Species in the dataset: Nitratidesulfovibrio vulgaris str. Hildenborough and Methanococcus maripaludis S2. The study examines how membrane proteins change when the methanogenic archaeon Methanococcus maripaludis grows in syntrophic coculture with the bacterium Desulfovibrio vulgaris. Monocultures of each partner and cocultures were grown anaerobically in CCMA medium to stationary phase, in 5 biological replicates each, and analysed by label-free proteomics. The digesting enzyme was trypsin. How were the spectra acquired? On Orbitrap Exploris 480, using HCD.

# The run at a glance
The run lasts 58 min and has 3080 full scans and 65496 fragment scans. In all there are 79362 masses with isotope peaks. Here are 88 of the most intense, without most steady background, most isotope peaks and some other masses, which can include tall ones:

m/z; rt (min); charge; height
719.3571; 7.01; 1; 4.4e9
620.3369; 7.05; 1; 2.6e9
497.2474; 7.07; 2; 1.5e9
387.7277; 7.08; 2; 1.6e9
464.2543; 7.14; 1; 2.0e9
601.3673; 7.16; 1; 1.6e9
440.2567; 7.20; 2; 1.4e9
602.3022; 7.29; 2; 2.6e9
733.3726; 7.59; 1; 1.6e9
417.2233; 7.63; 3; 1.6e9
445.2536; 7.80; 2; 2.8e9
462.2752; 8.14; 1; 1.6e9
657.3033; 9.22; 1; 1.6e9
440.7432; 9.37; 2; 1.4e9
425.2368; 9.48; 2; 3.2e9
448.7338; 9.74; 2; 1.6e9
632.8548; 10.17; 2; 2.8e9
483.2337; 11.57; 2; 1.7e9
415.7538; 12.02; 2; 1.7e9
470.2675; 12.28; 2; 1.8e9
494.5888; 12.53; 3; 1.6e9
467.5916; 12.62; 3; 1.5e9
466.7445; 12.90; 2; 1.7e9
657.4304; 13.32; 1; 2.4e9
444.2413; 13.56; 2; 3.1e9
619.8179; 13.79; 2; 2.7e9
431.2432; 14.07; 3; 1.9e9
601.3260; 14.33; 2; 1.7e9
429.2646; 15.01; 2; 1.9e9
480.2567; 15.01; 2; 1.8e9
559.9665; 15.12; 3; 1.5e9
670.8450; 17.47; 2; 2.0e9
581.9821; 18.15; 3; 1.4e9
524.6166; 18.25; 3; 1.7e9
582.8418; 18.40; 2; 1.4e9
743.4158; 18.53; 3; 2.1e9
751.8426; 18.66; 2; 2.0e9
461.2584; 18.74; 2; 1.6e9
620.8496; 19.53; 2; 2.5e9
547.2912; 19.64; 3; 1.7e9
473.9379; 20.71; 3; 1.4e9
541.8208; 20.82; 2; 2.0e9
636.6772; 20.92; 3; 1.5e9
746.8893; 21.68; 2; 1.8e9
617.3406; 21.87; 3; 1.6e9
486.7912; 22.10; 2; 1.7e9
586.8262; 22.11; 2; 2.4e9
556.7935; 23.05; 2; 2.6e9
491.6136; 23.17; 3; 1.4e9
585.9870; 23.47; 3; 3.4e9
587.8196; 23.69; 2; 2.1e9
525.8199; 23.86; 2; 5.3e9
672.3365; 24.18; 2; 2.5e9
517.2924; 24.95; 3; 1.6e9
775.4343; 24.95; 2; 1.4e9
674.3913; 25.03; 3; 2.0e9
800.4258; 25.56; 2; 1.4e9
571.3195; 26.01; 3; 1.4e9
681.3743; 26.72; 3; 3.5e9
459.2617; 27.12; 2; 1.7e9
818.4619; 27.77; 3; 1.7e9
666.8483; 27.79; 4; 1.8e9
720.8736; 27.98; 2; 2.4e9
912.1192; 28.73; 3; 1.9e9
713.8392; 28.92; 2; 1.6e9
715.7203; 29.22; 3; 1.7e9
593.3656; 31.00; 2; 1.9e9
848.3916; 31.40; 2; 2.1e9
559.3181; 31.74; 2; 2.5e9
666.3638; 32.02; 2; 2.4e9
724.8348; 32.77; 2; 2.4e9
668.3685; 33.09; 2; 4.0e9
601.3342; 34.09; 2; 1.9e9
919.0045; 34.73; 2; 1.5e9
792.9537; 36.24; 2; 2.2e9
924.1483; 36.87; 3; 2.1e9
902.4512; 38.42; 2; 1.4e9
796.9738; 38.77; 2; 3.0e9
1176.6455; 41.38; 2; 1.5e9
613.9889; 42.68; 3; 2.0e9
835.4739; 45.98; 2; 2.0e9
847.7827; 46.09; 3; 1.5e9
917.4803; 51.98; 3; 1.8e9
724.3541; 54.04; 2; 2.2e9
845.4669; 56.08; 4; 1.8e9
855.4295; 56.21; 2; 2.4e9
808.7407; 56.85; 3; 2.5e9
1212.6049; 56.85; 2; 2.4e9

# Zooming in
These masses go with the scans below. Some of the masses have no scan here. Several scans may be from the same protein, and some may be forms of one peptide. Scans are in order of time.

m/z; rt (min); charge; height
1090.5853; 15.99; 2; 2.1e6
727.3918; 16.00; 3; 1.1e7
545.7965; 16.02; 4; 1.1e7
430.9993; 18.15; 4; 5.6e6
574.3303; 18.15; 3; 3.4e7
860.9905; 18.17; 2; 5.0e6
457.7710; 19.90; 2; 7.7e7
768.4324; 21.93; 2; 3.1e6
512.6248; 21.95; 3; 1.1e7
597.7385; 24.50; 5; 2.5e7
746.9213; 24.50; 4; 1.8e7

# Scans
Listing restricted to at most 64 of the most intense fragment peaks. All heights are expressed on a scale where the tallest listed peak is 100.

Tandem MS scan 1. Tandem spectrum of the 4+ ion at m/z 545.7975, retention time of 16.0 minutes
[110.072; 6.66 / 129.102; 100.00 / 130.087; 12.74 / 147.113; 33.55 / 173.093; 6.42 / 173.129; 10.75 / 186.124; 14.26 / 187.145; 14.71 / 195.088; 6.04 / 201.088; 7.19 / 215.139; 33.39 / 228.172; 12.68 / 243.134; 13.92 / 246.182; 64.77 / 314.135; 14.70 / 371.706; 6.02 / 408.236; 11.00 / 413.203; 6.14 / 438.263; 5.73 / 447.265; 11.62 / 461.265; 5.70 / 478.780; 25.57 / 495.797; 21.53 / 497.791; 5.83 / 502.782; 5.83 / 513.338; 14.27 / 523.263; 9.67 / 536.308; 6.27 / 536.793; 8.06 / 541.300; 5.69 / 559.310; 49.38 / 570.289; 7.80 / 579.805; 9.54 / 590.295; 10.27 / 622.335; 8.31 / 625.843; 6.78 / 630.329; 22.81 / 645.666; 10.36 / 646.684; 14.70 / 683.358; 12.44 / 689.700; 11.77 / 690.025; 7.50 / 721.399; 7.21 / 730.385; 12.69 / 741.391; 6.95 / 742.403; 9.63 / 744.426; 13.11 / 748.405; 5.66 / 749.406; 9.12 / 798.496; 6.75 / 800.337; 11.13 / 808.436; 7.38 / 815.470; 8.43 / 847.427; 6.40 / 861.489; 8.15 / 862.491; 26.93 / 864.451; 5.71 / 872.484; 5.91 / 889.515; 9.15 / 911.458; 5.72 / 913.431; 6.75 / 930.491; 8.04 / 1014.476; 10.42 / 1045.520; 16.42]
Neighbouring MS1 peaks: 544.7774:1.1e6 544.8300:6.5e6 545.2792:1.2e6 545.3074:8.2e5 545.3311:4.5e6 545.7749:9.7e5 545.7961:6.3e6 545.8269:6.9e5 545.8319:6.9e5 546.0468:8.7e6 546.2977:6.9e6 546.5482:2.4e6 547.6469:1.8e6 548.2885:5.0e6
Candidate sequences:
1. LEGHGKVSITLDDAGKPTDVK 99%
Source protein: F420-non-reducing hydrogenase subunit alpha (vhuA, Q6LWL5)
Peak identities:
* 147.113 = y1
* 246.182 = y2
* 559.310 = y5
* 744.426 = y7
* 815.470 = y8
* 408.236 = y8^2
* 930.491 = y9
* 1045.520 = y10
* 523.263 = y10^2
* 579.805 = y11^2
* 630.329 = y12^2
* 730.385 = y14^2
* 872.484 = y17^2
* 646.684 = y19^3
* 689.700 = y20^3
* 243.134 = b2
* 622.335 = b6
* 721.399 = b7
* 808.436 = b8
* 461.265 = b9^2
* 625.843 = b12^2
* 683.358 = b13^2
* 645.666 = b19^3
* 129.102 = y1-H2O
* 130.087 = y1-NH3
* 228.172 = y2-H2O
* 502.782 = b10-H2O^2
* 215.139 = a2
* 186.124 = internal GK
* 195.088 = internal GH
* 314.135 = internal PTD
* 413.203 = internal PTDV
* 110.072 = immonium H

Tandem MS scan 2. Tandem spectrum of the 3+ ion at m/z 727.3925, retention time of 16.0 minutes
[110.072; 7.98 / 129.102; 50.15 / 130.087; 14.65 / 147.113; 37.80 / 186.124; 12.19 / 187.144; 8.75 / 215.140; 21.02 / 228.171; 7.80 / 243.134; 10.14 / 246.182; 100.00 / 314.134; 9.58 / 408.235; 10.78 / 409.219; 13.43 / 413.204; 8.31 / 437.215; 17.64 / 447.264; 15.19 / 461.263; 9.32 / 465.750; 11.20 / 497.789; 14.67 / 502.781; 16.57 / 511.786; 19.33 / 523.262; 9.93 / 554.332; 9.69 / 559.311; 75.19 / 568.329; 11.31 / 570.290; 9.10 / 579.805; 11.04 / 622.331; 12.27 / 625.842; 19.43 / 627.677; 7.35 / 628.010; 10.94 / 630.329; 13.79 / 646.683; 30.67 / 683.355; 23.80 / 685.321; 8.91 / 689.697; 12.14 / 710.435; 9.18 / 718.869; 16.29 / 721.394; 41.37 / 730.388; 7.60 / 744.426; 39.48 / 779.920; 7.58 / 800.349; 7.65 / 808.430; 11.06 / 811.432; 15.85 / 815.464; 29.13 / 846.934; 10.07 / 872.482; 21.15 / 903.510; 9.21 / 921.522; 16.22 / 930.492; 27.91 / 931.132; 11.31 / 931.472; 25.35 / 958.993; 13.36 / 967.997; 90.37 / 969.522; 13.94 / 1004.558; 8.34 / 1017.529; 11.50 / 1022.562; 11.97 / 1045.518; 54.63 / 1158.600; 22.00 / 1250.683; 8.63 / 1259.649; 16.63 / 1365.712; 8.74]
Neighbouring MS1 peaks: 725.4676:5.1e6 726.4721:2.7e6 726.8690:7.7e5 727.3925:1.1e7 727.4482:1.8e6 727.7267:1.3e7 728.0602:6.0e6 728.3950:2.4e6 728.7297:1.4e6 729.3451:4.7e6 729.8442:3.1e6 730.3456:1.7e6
The same neutral mass as scan 1, at another charge and at about the same time. Shared peaks include scan 1's y10, y10^2, y11^2, y12^2, y14^2, y17^2, y19^3 and y20^3.
Candidate sequences:
1. LEGHGKVSITLDDAGKPTDVK 99%
Source protein: F420-non-reducing hydrogenase subunit alpha (vhuA, Q6LWL5)
Peak identities:
* 147.113 = y1
* 246.182 = y2
* 559.311 = y5
* 744.426 = y7
* 815.464 = y8
* 408.235 = y8^2
* 930.492 = y9
* 465.750 = y9^2
* 1045.518 = y10
* 523.262 = y10^2
* 1158.600 = y11
* 579.805 = y11^2
* 1259.649 = y12
* 630.329 = y12^2
* 730.388 = y14^2
* 779.920 = y15^2
* 872.482 = y17^2
* 627.677 = y18^3
* 969.522 = y19^2
* 646.683 = y19^3
* 689.697 = y20^3
* 243.134 = b2
* 437.215 = b4
* 622.331 = b6
* 721.394 = b7
* 808.430 = b8
* 921.522 = b9
* 461.263 = b9^2
* 1022.562 = b10
* 511.786 = b10^2
* 568.329 = b11^2
* 1250.683 = b12
* 625.842 = b12^2
* 1365.712 = b13
* 683.355 = b13^2
* 718.869 = b14^2
* 811.432 = b16^2
* 967.997 = b19^2
* 1017.529 = b20^2
* 129.102 = y1-H2O
* 130.087 = y1-NH3
* 228.171 = y2-H2O
* 903.510 = b9-H2O
* 1004.558 = b10-H2O
* 502.781 = b10-H2O^2
* 958.993 = b19-H2O^2
* 215.140 = a2
* 409.219 = a4
* 186.124 = internal GK
* 314.134 = internal PTD
* 413.204 = internal PTDV
* 110.072 = immonium H
* 628.010 = y18^3+i

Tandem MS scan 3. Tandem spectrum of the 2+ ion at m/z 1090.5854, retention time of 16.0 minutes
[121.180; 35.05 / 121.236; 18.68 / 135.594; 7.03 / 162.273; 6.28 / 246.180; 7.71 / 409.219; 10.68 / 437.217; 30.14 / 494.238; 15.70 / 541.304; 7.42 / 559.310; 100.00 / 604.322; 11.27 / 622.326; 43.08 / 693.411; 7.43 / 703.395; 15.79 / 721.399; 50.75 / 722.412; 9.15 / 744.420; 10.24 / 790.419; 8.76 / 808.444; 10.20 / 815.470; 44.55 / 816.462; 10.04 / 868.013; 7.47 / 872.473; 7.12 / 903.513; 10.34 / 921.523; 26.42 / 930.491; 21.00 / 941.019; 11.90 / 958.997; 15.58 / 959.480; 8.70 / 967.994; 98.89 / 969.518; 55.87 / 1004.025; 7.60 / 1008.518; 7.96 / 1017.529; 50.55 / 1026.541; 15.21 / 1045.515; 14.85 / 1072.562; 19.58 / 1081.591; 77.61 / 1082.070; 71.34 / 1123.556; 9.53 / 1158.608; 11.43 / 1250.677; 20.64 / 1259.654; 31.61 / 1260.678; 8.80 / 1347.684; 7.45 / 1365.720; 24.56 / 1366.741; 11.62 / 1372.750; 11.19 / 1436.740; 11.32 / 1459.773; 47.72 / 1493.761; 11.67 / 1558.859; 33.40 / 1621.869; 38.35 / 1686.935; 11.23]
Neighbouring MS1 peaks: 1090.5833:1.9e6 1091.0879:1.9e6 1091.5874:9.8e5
The same neutral mass as scan 2, in a different charge state and at about the same time. Shared peaks include that scan's y7, y8, y9, y10, y11, y12, y17^2 and y19^2.
Candidate sequences:
1. LEGHGKVSITLDDAGKPTDVK 99%
Source protein: F420-non-reducing hydrogenase subunit alpha (vhuA, Q6LWL5)
Peak identities:
* 246.180 = y2
* 559.310 = y5
* 744.420 = y7
* 815.470 = y8
* 930.491 = y9
* 1045.515 = y10
* 1158.608 = y11
* 1259.654 = y12
* 1372.750 = y13
* 1459.773 = y14
* 1558.859 = y15
* 1686.935 = y16
* 872.473 = y17^2
* 941.019 = y18^2
* 969.518 = y19^2
* 437.217 = b4
* 494.238 = b5
* 622.326 = b6
* 721.399 = b7
* 808.444 = b8
* 921.523 = b9
* 1250.677 = b12
* 1365.720 = b13
* 1436.740 = b14
* 1493.761 = b15
* 1621.869 = b16
* 967.994 = b19^2
* 1017.529 = b20^2
* 541.304 = y5-H2O
* 604.322 = b6-H2O
* 703.395 = b7-H2O
* 790.419 = b8-H2O
* 903.513 = b9-H2O
* 1347.684 = b13-H2O
* 958.997 = b19-H2O^2
* 959.480 = b19-NH3^2
* 1008.518 = b20-H2O^2
* 409.219 = a4
* 693.411 = a7
* 1081.591 = precursor-H2O^2
* 1082.070 = precursor-NH3^2

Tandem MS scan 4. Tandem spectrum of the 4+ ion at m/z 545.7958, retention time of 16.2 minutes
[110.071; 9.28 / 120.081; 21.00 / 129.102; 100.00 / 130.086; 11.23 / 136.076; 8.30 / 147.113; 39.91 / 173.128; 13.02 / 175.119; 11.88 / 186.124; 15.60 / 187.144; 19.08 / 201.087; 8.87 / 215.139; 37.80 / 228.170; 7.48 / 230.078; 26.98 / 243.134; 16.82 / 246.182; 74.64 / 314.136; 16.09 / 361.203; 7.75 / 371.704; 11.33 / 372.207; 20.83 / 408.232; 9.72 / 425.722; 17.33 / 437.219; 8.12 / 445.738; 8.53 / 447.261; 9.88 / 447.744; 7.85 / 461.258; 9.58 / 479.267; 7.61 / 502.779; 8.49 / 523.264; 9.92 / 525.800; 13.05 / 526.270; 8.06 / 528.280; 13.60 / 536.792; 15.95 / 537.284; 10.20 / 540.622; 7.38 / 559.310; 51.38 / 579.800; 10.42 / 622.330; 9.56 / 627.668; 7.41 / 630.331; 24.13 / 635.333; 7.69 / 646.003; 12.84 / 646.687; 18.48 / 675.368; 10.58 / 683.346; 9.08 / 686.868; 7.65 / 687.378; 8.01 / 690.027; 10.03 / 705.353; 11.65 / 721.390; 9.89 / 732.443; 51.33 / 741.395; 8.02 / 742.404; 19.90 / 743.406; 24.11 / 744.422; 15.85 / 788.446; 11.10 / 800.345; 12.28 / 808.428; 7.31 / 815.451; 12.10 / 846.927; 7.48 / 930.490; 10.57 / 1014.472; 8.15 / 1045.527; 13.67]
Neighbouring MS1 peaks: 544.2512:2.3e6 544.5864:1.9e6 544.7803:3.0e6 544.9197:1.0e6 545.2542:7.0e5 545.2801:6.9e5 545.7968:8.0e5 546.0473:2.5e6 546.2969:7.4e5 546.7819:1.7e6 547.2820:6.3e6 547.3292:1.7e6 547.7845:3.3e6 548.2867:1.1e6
Same neutral mass as scan 2, in a different charge state and at about the same time. The peaks in common include scan 2's y8^2, y9, y10, y10^2, y11^2, y12^2, y18^3 and y19^3.
Candidate sequences:
1. LEGHGKVSITLDDAGKPTDVK 99%
Source protein: F420-non-reducing hydrogenase subunit alpha (vhuA, Q6LWL5)
Peak identities:
* 147.113 = y1
* 246.182 = y2
* 361.203 = y3
* 559.310 = y5
* 744.422 = y7
* 815.451 = y8
* 408.232 = y8^2
* 930.490 = y9
* 1045.527 = y10
* 523.264 = y10^2
* 579.800 = y11^2
* 630.331 = y12^2
* 686.868 = y13^2
* 627.668 = y18^3
* 646.687 = y19^3
* 243.134 = b2
* 437.219 = b4
* 622.330 = b6
* 721.390 = b7
* 808.428 = b8
* 461.258 = b9^2
* 683.346 = b13^2
* 129.102 = y1-H2O
* 130.086 = y1-NH3
* 228.170 = y2-H2O
* 502.779 = b10-H2O^2
* 215.139 = a2
* 186.124 = internal GK
* 314.136 = internal PTD
* 110.071 = immonium H

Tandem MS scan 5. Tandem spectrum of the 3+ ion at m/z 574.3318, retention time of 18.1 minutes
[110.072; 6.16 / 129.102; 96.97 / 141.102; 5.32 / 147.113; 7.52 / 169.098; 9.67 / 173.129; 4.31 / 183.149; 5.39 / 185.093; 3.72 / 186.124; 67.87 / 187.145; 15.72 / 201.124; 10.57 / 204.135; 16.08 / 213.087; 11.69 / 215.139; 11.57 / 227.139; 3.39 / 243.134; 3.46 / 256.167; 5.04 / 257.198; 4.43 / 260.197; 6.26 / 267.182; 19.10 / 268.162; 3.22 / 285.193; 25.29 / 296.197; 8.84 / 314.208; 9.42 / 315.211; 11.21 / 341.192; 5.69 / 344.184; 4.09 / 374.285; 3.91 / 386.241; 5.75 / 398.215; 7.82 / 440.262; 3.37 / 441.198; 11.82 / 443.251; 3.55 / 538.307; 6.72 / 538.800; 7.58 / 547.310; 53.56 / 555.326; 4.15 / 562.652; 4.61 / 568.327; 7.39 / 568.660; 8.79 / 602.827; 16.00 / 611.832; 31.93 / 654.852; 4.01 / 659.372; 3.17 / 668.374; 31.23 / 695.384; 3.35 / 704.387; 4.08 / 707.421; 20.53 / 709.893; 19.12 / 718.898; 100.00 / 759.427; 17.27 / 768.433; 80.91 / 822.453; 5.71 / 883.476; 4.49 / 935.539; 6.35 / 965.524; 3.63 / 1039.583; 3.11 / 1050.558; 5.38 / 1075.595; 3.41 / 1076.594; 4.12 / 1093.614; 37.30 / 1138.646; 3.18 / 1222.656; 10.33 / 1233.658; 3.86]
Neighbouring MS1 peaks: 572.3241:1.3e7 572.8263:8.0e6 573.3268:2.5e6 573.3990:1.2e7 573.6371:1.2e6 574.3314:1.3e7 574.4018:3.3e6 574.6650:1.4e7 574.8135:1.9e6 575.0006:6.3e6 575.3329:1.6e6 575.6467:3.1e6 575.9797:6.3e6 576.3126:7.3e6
Candidate sequences:
1. GKVTIEPLSRLEGHGK 99%
Source protein: F420-non-reducing hydrogenase subunit alpha (vhuA, Q6LWL5)
Peak identities:
* 147.113 = y1
* 204.135 = y2
* 341.192 = y3
* 398.215 = y4
* 883.476 = y8
* 1093.614 = y10
* 547.310 = y10^2
* 1222.656 = y11
* 611.832 = y11^2
* 668.374 = y12^2
* 718.898 = y13^2
* 768.433 = y14^2
* 555.326 = y15^3
* 186.124 = b2
* 285.193 = b3
* 386.241 = b4
* 759.427 = b14^2
* 129.102 = y1-H2O
* 1075.595 = y10-H2O
* 1076.594 = y10-NH3
* 538.307 = y10-H2O^2
* 538.800 = y10-NH3^2
* 602.827 = y11-H2O^2
* 659.372 = y12-H2O^2
* 709.893 = y13-H2O^2
* 169.098 = b2-NH3
* 267.182 = b3-H2O
* 257.198 = a3
* 568.327 = precursor-H2O^3
* 568.660 = precursor-NH3^3
* 173.129 = internal VT-CO
* 187.145 = internal TI-CO
* 201.124 = internal VT
* 215.139 = internal TI
* 243.134 = internal IE
* 296.197 = internal VTI-H2O
* 314.208 = internal VTI
* 344.184 = internal TIE
* 443.251 = internal VTIE
* 110.072 = immonium H

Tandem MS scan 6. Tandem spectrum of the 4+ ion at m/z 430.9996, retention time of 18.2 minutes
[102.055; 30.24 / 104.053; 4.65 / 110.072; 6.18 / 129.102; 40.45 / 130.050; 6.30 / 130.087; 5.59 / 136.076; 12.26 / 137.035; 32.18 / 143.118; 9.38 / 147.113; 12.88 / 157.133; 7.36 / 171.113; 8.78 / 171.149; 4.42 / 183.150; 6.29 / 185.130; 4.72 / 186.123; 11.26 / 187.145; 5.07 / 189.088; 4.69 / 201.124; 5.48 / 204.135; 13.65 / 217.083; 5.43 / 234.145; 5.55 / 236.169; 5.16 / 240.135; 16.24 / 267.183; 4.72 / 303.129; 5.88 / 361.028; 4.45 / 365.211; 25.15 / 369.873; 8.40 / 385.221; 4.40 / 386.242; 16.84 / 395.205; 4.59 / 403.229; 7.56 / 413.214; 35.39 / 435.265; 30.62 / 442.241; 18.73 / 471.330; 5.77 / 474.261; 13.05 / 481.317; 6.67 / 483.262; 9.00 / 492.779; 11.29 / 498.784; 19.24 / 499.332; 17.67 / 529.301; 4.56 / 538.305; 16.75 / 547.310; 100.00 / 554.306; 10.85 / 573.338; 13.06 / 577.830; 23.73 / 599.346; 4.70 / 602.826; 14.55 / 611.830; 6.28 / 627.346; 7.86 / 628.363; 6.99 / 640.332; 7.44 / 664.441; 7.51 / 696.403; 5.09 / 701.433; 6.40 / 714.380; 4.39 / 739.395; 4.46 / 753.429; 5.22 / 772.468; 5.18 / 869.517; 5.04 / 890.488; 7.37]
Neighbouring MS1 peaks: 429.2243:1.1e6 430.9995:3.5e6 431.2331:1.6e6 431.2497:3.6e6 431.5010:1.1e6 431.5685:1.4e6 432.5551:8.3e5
Same neutral mass as scan 5, in a different charge state and at about the same time. Shared peaks include that scan's b2, b4, y1, y2, y10^2 and y11^2.
Candidate sequences:
1. GKVTIEPLSRLEGHGK 99%
Source protein: F420-non-reducing hydrogenase subunit alpha (vhuA, Q6LWL5)
Peak identities:
* 147.113 = y1
* 204.135 = y2
* 640.332 = y6
* 442.241 = y8^2
* 498.784 = y9^2
* 547.310 = y10^2
* 365.211 = y10^3
* 611.830 = y11^2
* 186.123 = b2
* 386.242 = b4
* 499.332 = b5
* 628.363 = b6
* 129.102 = y1-H2O
* 130.087 = y1-NH3
* 538.305 = y10-H2O^2
* 602.826 = y11-H2O^2
* 267.183 = b3-H2O
* 481.317 = b5-H2O
* 471.330 = a5
* 696.403 = internal PLSRLE
* 102.055 = immonium E
* 110.072 = immonium H

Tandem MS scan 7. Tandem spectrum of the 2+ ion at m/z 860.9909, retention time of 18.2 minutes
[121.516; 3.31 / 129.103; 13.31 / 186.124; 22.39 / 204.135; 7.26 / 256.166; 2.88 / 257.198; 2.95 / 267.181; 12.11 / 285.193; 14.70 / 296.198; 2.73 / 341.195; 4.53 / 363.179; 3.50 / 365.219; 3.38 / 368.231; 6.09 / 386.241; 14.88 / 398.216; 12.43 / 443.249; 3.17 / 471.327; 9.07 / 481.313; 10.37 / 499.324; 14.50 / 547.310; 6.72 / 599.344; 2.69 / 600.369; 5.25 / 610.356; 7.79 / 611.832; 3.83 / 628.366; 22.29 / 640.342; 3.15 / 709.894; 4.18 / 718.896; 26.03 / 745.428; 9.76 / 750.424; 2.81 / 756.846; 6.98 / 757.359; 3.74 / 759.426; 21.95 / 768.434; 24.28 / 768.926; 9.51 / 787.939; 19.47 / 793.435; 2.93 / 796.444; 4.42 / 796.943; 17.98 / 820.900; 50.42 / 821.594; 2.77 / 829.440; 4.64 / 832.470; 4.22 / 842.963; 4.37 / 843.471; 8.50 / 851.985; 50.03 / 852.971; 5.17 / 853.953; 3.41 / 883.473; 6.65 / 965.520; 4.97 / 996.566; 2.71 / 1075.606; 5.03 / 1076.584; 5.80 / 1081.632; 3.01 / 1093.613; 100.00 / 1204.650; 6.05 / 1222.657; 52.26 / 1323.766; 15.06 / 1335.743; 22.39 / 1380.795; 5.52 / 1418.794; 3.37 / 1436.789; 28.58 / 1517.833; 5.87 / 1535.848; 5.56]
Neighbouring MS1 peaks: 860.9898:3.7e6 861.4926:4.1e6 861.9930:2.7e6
The same neutral mass as scan 6, in a different charge state and at about the same time. Shared peaks include scan 6's b2, b4, b5, b6, y2, y6, y10^2 and y11^2.
Candidate sequences:
1. GKVTIEPLSRLEGHGK 99%
Source protein: F420-non-reducing hydrogenase subunit alpha (vhuA, Q6LWL5)
Peak identities:
* 204.135 = y2
* 341.195 = y3
* 398.216 = y4
* 640.342 = y6
* 796.444 = y7
* 883.473 = y8
* 996.566 = y9
* 1093.613 = y10
* 547.310 = y10^2
* 1222.657 = y11
* 611.832 = y11^2
* 1335.743 = y12
* 1436.789 = y13
* 718.896 = y13^2
* 1535.848 = y14
* 768.434 = y14^2
* 832.470 = y15^2
* 186.124 = b2
* 285.193 = b3
* 386.241 = b4
* 499.324 = b5
* 628.366 = b6
* 1081.632 = b10
* 1323.766 = b12
* 1380.795 = b13
* 1517.833 = b14
* 759.426 = b14^2
* 787.939 = b15^2
* 129.103 = y1-H2O
* 1075.606 = y10-H2O
* 1076.584 = y10-NH3
* 1204.650 = y11-H2O
* 1418.794 = y13-H2O
* 709.894 = y13-H2O^2
* 267.181 = b3-H2O
* 368.231 = b4-H2O
* 481.313 = b5-H2O
* 610.356 = b6-H2O
* 750.424 = b14-H2O^2
* 257.198 = a3
* 471.327 = a5
* 600.369 = a6
* 851.985 = precursor-H2O^2
* 443.249 = internal VTIE

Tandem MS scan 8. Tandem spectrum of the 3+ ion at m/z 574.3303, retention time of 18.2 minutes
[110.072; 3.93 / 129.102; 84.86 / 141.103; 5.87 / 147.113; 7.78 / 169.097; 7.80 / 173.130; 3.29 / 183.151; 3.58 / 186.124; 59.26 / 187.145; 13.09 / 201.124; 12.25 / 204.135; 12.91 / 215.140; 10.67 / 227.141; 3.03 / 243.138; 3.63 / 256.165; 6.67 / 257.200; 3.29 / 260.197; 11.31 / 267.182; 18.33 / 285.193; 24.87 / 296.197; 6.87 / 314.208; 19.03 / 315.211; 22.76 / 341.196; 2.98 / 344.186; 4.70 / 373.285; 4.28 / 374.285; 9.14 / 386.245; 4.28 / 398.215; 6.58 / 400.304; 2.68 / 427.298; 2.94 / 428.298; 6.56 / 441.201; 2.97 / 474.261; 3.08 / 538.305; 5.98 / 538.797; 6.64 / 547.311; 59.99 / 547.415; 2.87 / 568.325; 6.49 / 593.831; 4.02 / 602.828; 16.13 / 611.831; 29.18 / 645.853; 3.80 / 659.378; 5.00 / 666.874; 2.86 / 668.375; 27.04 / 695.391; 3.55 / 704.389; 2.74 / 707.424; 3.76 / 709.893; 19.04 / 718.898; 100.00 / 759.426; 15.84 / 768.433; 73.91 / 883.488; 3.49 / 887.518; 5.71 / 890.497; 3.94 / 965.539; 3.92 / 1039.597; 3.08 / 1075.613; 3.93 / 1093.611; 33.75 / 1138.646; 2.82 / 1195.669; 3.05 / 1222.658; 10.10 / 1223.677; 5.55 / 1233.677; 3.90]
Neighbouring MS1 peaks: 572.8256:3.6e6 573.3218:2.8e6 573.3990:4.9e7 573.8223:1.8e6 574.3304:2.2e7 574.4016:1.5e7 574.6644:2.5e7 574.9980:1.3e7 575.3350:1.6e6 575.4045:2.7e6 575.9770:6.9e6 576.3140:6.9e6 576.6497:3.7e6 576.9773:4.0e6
The same neutral mass as scan 6, in a different charge state and at about the same time. Shared peaks include scan 6's b2, b4, y1, y2, y10^2 and y11^2.
Candidate sequences:
1. GKVTIEPLSRLEGHGK 99%
Source protein: F420-non-reducing hydrogenase subunit alpha (vhuA, Q6LWL5)
Peak identities:
* 147.113 = y1
* 204.135 = y2
* 341.196 = y3
* 398.215 = y4
* 1093.611 = y10
* 547.311 = y10^2
* 1222.658 = y11
* 611.831 = y11^2
* 668.375 = y12^2
* 718.898 = y13^2
* 768.433 = y14^2
* 186.124 = b2
* 285.193 = b3
* 386.245 = b4
* 759.426 = b14^2
* 129.102 = y1-H2O
* 1075.613 = y10-H2O
* 538.305 = y10-H2O^2
* 538.797 = y10-NH3^2
* 602.828 = y11-H2O^2
* 709.893 = y13-H2O^2
* 169.097 = b2-NH3
* 267.182 = b3-H2O
* 257.200 = a3
* 568.325 = precursor-H2O^3
* 173.130 = internal VT-CO
* 187.145 = internal TI-CO
* 201.124 = internal VT
* 215.140 = internal TI
* 296.197 = internal VTI-H2O
* 314.208 = internal VTI
* 110.072 = immonium H

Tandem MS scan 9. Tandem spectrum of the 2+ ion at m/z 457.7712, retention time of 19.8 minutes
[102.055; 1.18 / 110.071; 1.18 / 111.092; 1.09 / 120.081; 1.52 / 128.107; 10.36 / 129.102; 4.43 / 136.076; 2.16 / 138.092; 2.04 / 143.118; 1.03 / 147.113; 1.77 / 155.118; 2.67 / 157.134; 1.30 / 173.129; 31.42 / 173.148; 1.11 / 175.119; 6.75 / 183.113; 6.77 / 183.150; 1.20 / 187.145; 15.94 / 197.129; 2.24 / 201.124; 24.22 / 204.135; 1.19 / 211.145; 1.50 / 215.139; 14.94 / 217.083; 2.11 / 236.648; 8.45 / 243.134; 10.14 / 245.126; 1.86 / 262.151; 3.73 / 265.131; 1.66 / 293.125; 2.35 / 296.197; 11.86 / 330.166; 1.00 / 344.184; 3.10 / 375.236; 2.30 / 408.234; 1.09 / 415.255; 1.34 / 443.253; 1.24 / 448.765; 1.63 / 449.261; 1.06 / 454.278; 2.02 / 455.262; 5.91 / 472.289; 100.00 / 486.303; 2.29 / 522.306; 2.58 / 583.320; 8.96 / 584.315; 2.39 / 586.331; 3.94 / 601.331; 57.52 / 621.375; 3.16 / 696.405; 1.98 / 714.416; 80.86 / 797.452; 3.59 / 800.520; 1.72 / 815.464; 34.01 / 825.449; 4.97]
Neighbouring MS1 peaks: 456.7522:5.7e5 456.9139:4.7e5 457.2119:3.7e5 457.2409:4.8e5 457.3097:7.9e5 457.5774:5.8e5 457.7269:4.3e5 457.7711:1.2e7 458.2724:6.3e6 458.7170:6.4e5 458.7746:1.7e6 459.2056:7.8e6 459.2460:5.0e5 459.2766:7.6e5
Candidate sequences:
1. VTIEPLSR 99%
Source protein: F420-non-reducing hydrogenase subunit alpha (vhuA, Q6LWL5)
Peak identities:
* 175.119 = y1
* 262.151 = y2
* 375.236 = y3
* 472.289 = y4
* 236.648 = y4^2
* 601.331 = y5
* 714.416 = y6
* 815.464 = y7
* 408.234 = y7^2
* 201.124 = b2
* 443.253 = b4
* 245.126 = y2-NH3
* 454.278 = y4-H2O
* 455.262 = y4-NH3
* 583.320 = y5-H2O
* 696.405 = y6-H2O
* 797.452 = y7-H2O
* 183.113 = b2-H2O
* 296.197 = b3-H2O
* 173.129 = a2
* 415.255 = a4
* 448.765 = precursor-H2O^2
* 449.261 = precursor-NH3^2
* 183.150 = internal PL-CO
* 187.145 = internal TI-CO
* 197.129 = internal TI-H2O
* 211.145 = internal PL
* 215.139 = internal TI
* 243.134 = internal IE
* 344.184 = internal TIE
* 102.055 = immonium E

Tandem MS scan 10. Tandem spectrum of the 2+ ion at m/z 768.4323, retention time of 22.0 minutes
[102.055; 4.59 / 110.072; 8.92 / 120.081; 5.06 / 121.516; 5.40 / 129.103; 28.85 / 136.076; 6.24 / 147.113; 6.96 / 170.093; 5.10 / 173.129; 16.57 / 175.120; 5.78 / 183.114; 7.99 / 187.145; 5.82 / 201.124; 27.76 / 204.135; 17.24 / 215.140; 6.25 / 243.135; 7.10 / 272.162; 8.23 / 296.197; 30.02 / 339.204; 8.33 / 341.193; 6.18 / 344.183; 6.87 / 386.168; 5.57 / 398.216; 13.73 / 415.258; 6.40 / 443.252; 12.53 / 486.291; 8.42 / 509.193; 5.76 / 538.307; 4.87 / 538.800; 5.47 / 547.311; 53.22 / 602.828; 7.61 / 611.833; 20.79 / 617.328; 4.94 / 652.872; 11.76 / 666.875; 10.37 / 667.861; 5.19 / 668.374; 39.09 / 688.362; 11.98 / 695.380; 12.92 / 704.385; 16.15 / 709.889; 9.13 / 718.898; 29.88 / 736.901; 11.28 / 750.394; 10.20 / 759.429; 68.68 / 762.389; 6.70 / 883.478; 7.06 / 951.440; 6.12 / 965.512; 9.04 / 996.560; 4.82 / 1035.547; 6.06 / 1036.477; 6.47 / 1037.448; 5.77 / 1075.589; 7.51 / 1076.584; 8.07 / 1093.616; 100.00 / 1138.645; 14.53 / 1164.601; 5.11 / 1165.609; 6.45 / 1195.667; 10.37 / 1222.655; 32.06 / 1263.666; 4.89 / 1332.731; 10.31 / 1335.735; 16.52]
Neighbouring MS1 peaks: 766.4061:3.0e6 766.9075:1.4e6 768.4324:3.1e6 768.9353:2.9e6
Against scan 7, this peptide measures about 185.12 Da lighter. Shared peaks include scan 7's y8, y9, y10, y10^2, y11, y11^2, y12 and y13^2. Moved by the same mass: scan 7's b4 to 201.124 (b2 here), b6 to 443.252 (b4 here), b12 to 1138.645 (b10 here), b13 to 1195.667 (b11 here), b14 to 1332.731 (b12 here).
Candidate sequences:
1. VTIEPLSRLEGHGK 99%
Source protein: F420-non-reducing hydrogenase subunit alpha (vhuA, Q6LWL5)
Peak identities:
* 147.113 = y1
* 204.135 = y2
* 341.193 = y3
* 398.216 = y4
* 883.478 = y8
* 996.560 = y9
* 1093.616 = y10
* 547.311 = y10^2
* 1222.655 = y11
* 611.833 = y11^2
* 1335.735 = y12
* 668.374 = y12^2
* 718.898 = y13^2
* 201.124 = b2
* 443.252 = b4
* 1138.645 = b10
* 1195.667 = b11
* 1332.731 = b12
* 666.875 = b12^2
* 695.380 = b13^2
* 129.103 = y1-H2O
* 1076.584 = y10-NH3
* 538.307 = y10-H2O^2
* 538.800 = y10-NH3^2
* 602.828 = y11-H2O^2
* 709.889 = y13-H2O^2
* 183.114 = b2-H2O
* 296.197 = b3-H2O
* 173.129 = a2
* 415.258 = a4
* 759.429 = precursor-H2O^2
* 187.145 = internal TI-CO
* 215.140 = internal TI
* 243.135 = internal IE
* 344.183 = internal TIE
* 102.055 = immonium E
* 110.072 = immonium H

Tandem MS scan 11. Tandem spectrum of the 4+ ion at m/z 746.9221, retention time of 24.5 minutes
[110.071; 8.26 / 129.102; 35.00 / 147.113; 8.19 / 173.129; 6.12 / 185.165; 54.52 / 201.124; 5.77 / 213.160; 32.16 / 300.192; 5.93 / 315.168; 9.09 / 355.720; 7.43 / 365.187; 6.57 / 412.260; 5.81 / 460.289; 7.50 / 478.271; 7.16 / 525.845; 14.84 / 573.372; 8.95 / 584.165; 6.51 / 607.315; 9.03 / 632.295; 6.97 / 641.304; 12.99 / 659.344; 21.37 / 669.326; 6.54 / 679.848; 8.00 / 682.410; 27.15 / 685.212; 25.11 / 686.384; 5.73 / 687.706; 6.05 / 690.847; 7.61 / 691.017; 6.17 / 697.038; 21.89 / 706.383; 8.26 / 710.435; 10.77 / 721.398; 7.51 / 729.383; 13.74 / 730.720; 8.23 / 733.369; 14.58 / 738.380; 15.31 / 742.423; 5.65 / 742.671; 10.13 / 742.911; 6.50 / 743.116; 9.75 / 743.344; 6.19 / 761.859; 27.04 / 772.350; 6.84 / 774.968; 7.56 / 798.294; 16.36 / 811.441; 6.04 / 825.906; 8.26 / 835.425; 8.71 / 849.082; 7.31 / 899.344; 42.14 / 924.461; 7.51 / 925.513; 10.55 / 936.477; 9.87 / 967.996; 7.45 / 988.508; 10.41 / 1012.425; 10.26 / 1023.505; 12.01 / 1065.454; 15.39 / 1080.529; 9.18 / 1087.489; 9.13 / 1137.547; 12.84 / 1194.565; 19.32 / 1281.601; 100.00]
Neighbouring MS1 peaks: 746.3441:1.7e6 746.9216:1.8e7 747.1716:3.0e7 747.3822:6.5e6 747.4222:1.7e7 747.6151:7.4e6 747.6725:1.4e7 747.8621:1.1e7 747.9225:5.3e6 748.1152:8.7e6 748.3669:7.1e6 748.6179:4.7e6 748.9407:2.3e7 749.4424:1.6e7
Relative to scan 2, the neutral mass is about 804.50 Da heavier. Shared peaks include scan 2's b7, b16^2 and b19^2. Shifted by that mass, divided by the ion's charge: scan 2's y10^2 to 925.513 (y17^2 here).
Candidate sequences:
1. LEGHGKVSITLDDAGKPTDVKLHITALR 85%
2. LEGHGKVAITLDDSGKPTDVKLHITALR 5%
The evidence is split between these peptides.
Source protein: F420-non-reducing hydrogenase subunit alpha (vhuA, Q6LWL5)
Peak identities for the first candidate:
* 460.289 = y4
* 573.372 = y5
* 710.435 = y6
* 355.720 = y6^2
* 412.260 = y7^2
* 525.845 = y9^2
* 682.410 = y12^2
* 774.968 = y14^2
* 925.513 = y17^2
* 686.384 = y26^4
* 721.398 = b7
* 811.441 = b16^2
* 607.315 = b18^3
* 967.996 = b19^2
* 738.380 = b15-H2O^2
* 742.423 = precursor-H2O^4
* 742.671 = precursor-NH3^4
* 110.071 = immonium H
Likely interfering peptide: IVSGGGSTEVELSMK/2 at m/z 747.38, with y1 147.113, b2 213.160, b3 300.192, y3 365.187, y4 478.271, y6 706.383, y7 835.425, y8 936.477, y9 1023.505, y10 1080.529, y11 1137.547, y12 1194.565, y13 1281.601

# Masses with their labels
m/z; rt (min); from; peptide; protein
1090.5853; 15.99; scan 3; LEGHGKVSITLDDAGKPTDVK; vhuA
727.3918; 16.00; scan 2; LEGHGKVSITLDDAGKPTDVK; vhuA
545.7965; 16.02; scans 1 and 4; LEGHGKVSITLDDAGKPTDVK; vhuA
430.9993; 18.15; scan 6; GKVTIEPLSRLEGHGK; vhuA
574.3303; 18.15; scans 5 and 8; GKVTIEPLSRLEGHGK; vhuA
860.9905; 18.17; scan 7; GKVTIEPLSRLEGHGK; vhuA
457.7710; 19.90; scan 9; VTIEPLSR; vhuA
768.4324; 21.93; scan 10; VTIEPLSRLEGHGK; vhuA
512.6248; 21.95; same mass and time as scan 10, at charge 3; VTIEPLSRLEGHGK; vhuA
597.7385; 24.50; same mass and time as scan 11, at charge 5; LEGHGKVSITLDDAGKPTDVKLHITALR; vhuA
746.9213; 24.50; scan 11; LEGHGKVSITLDDAGKPTDVKLHITALR; vhuA

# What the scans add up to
- Scans 1, 2, 3, 4, 5, 6, 7, 8, 9, 10 and 11: 5 peptides of F420-non-reducing hydrogenase subunit alpha (vhuA, Q6LWL5). These scans cover residues 2-39 of its 418 residues.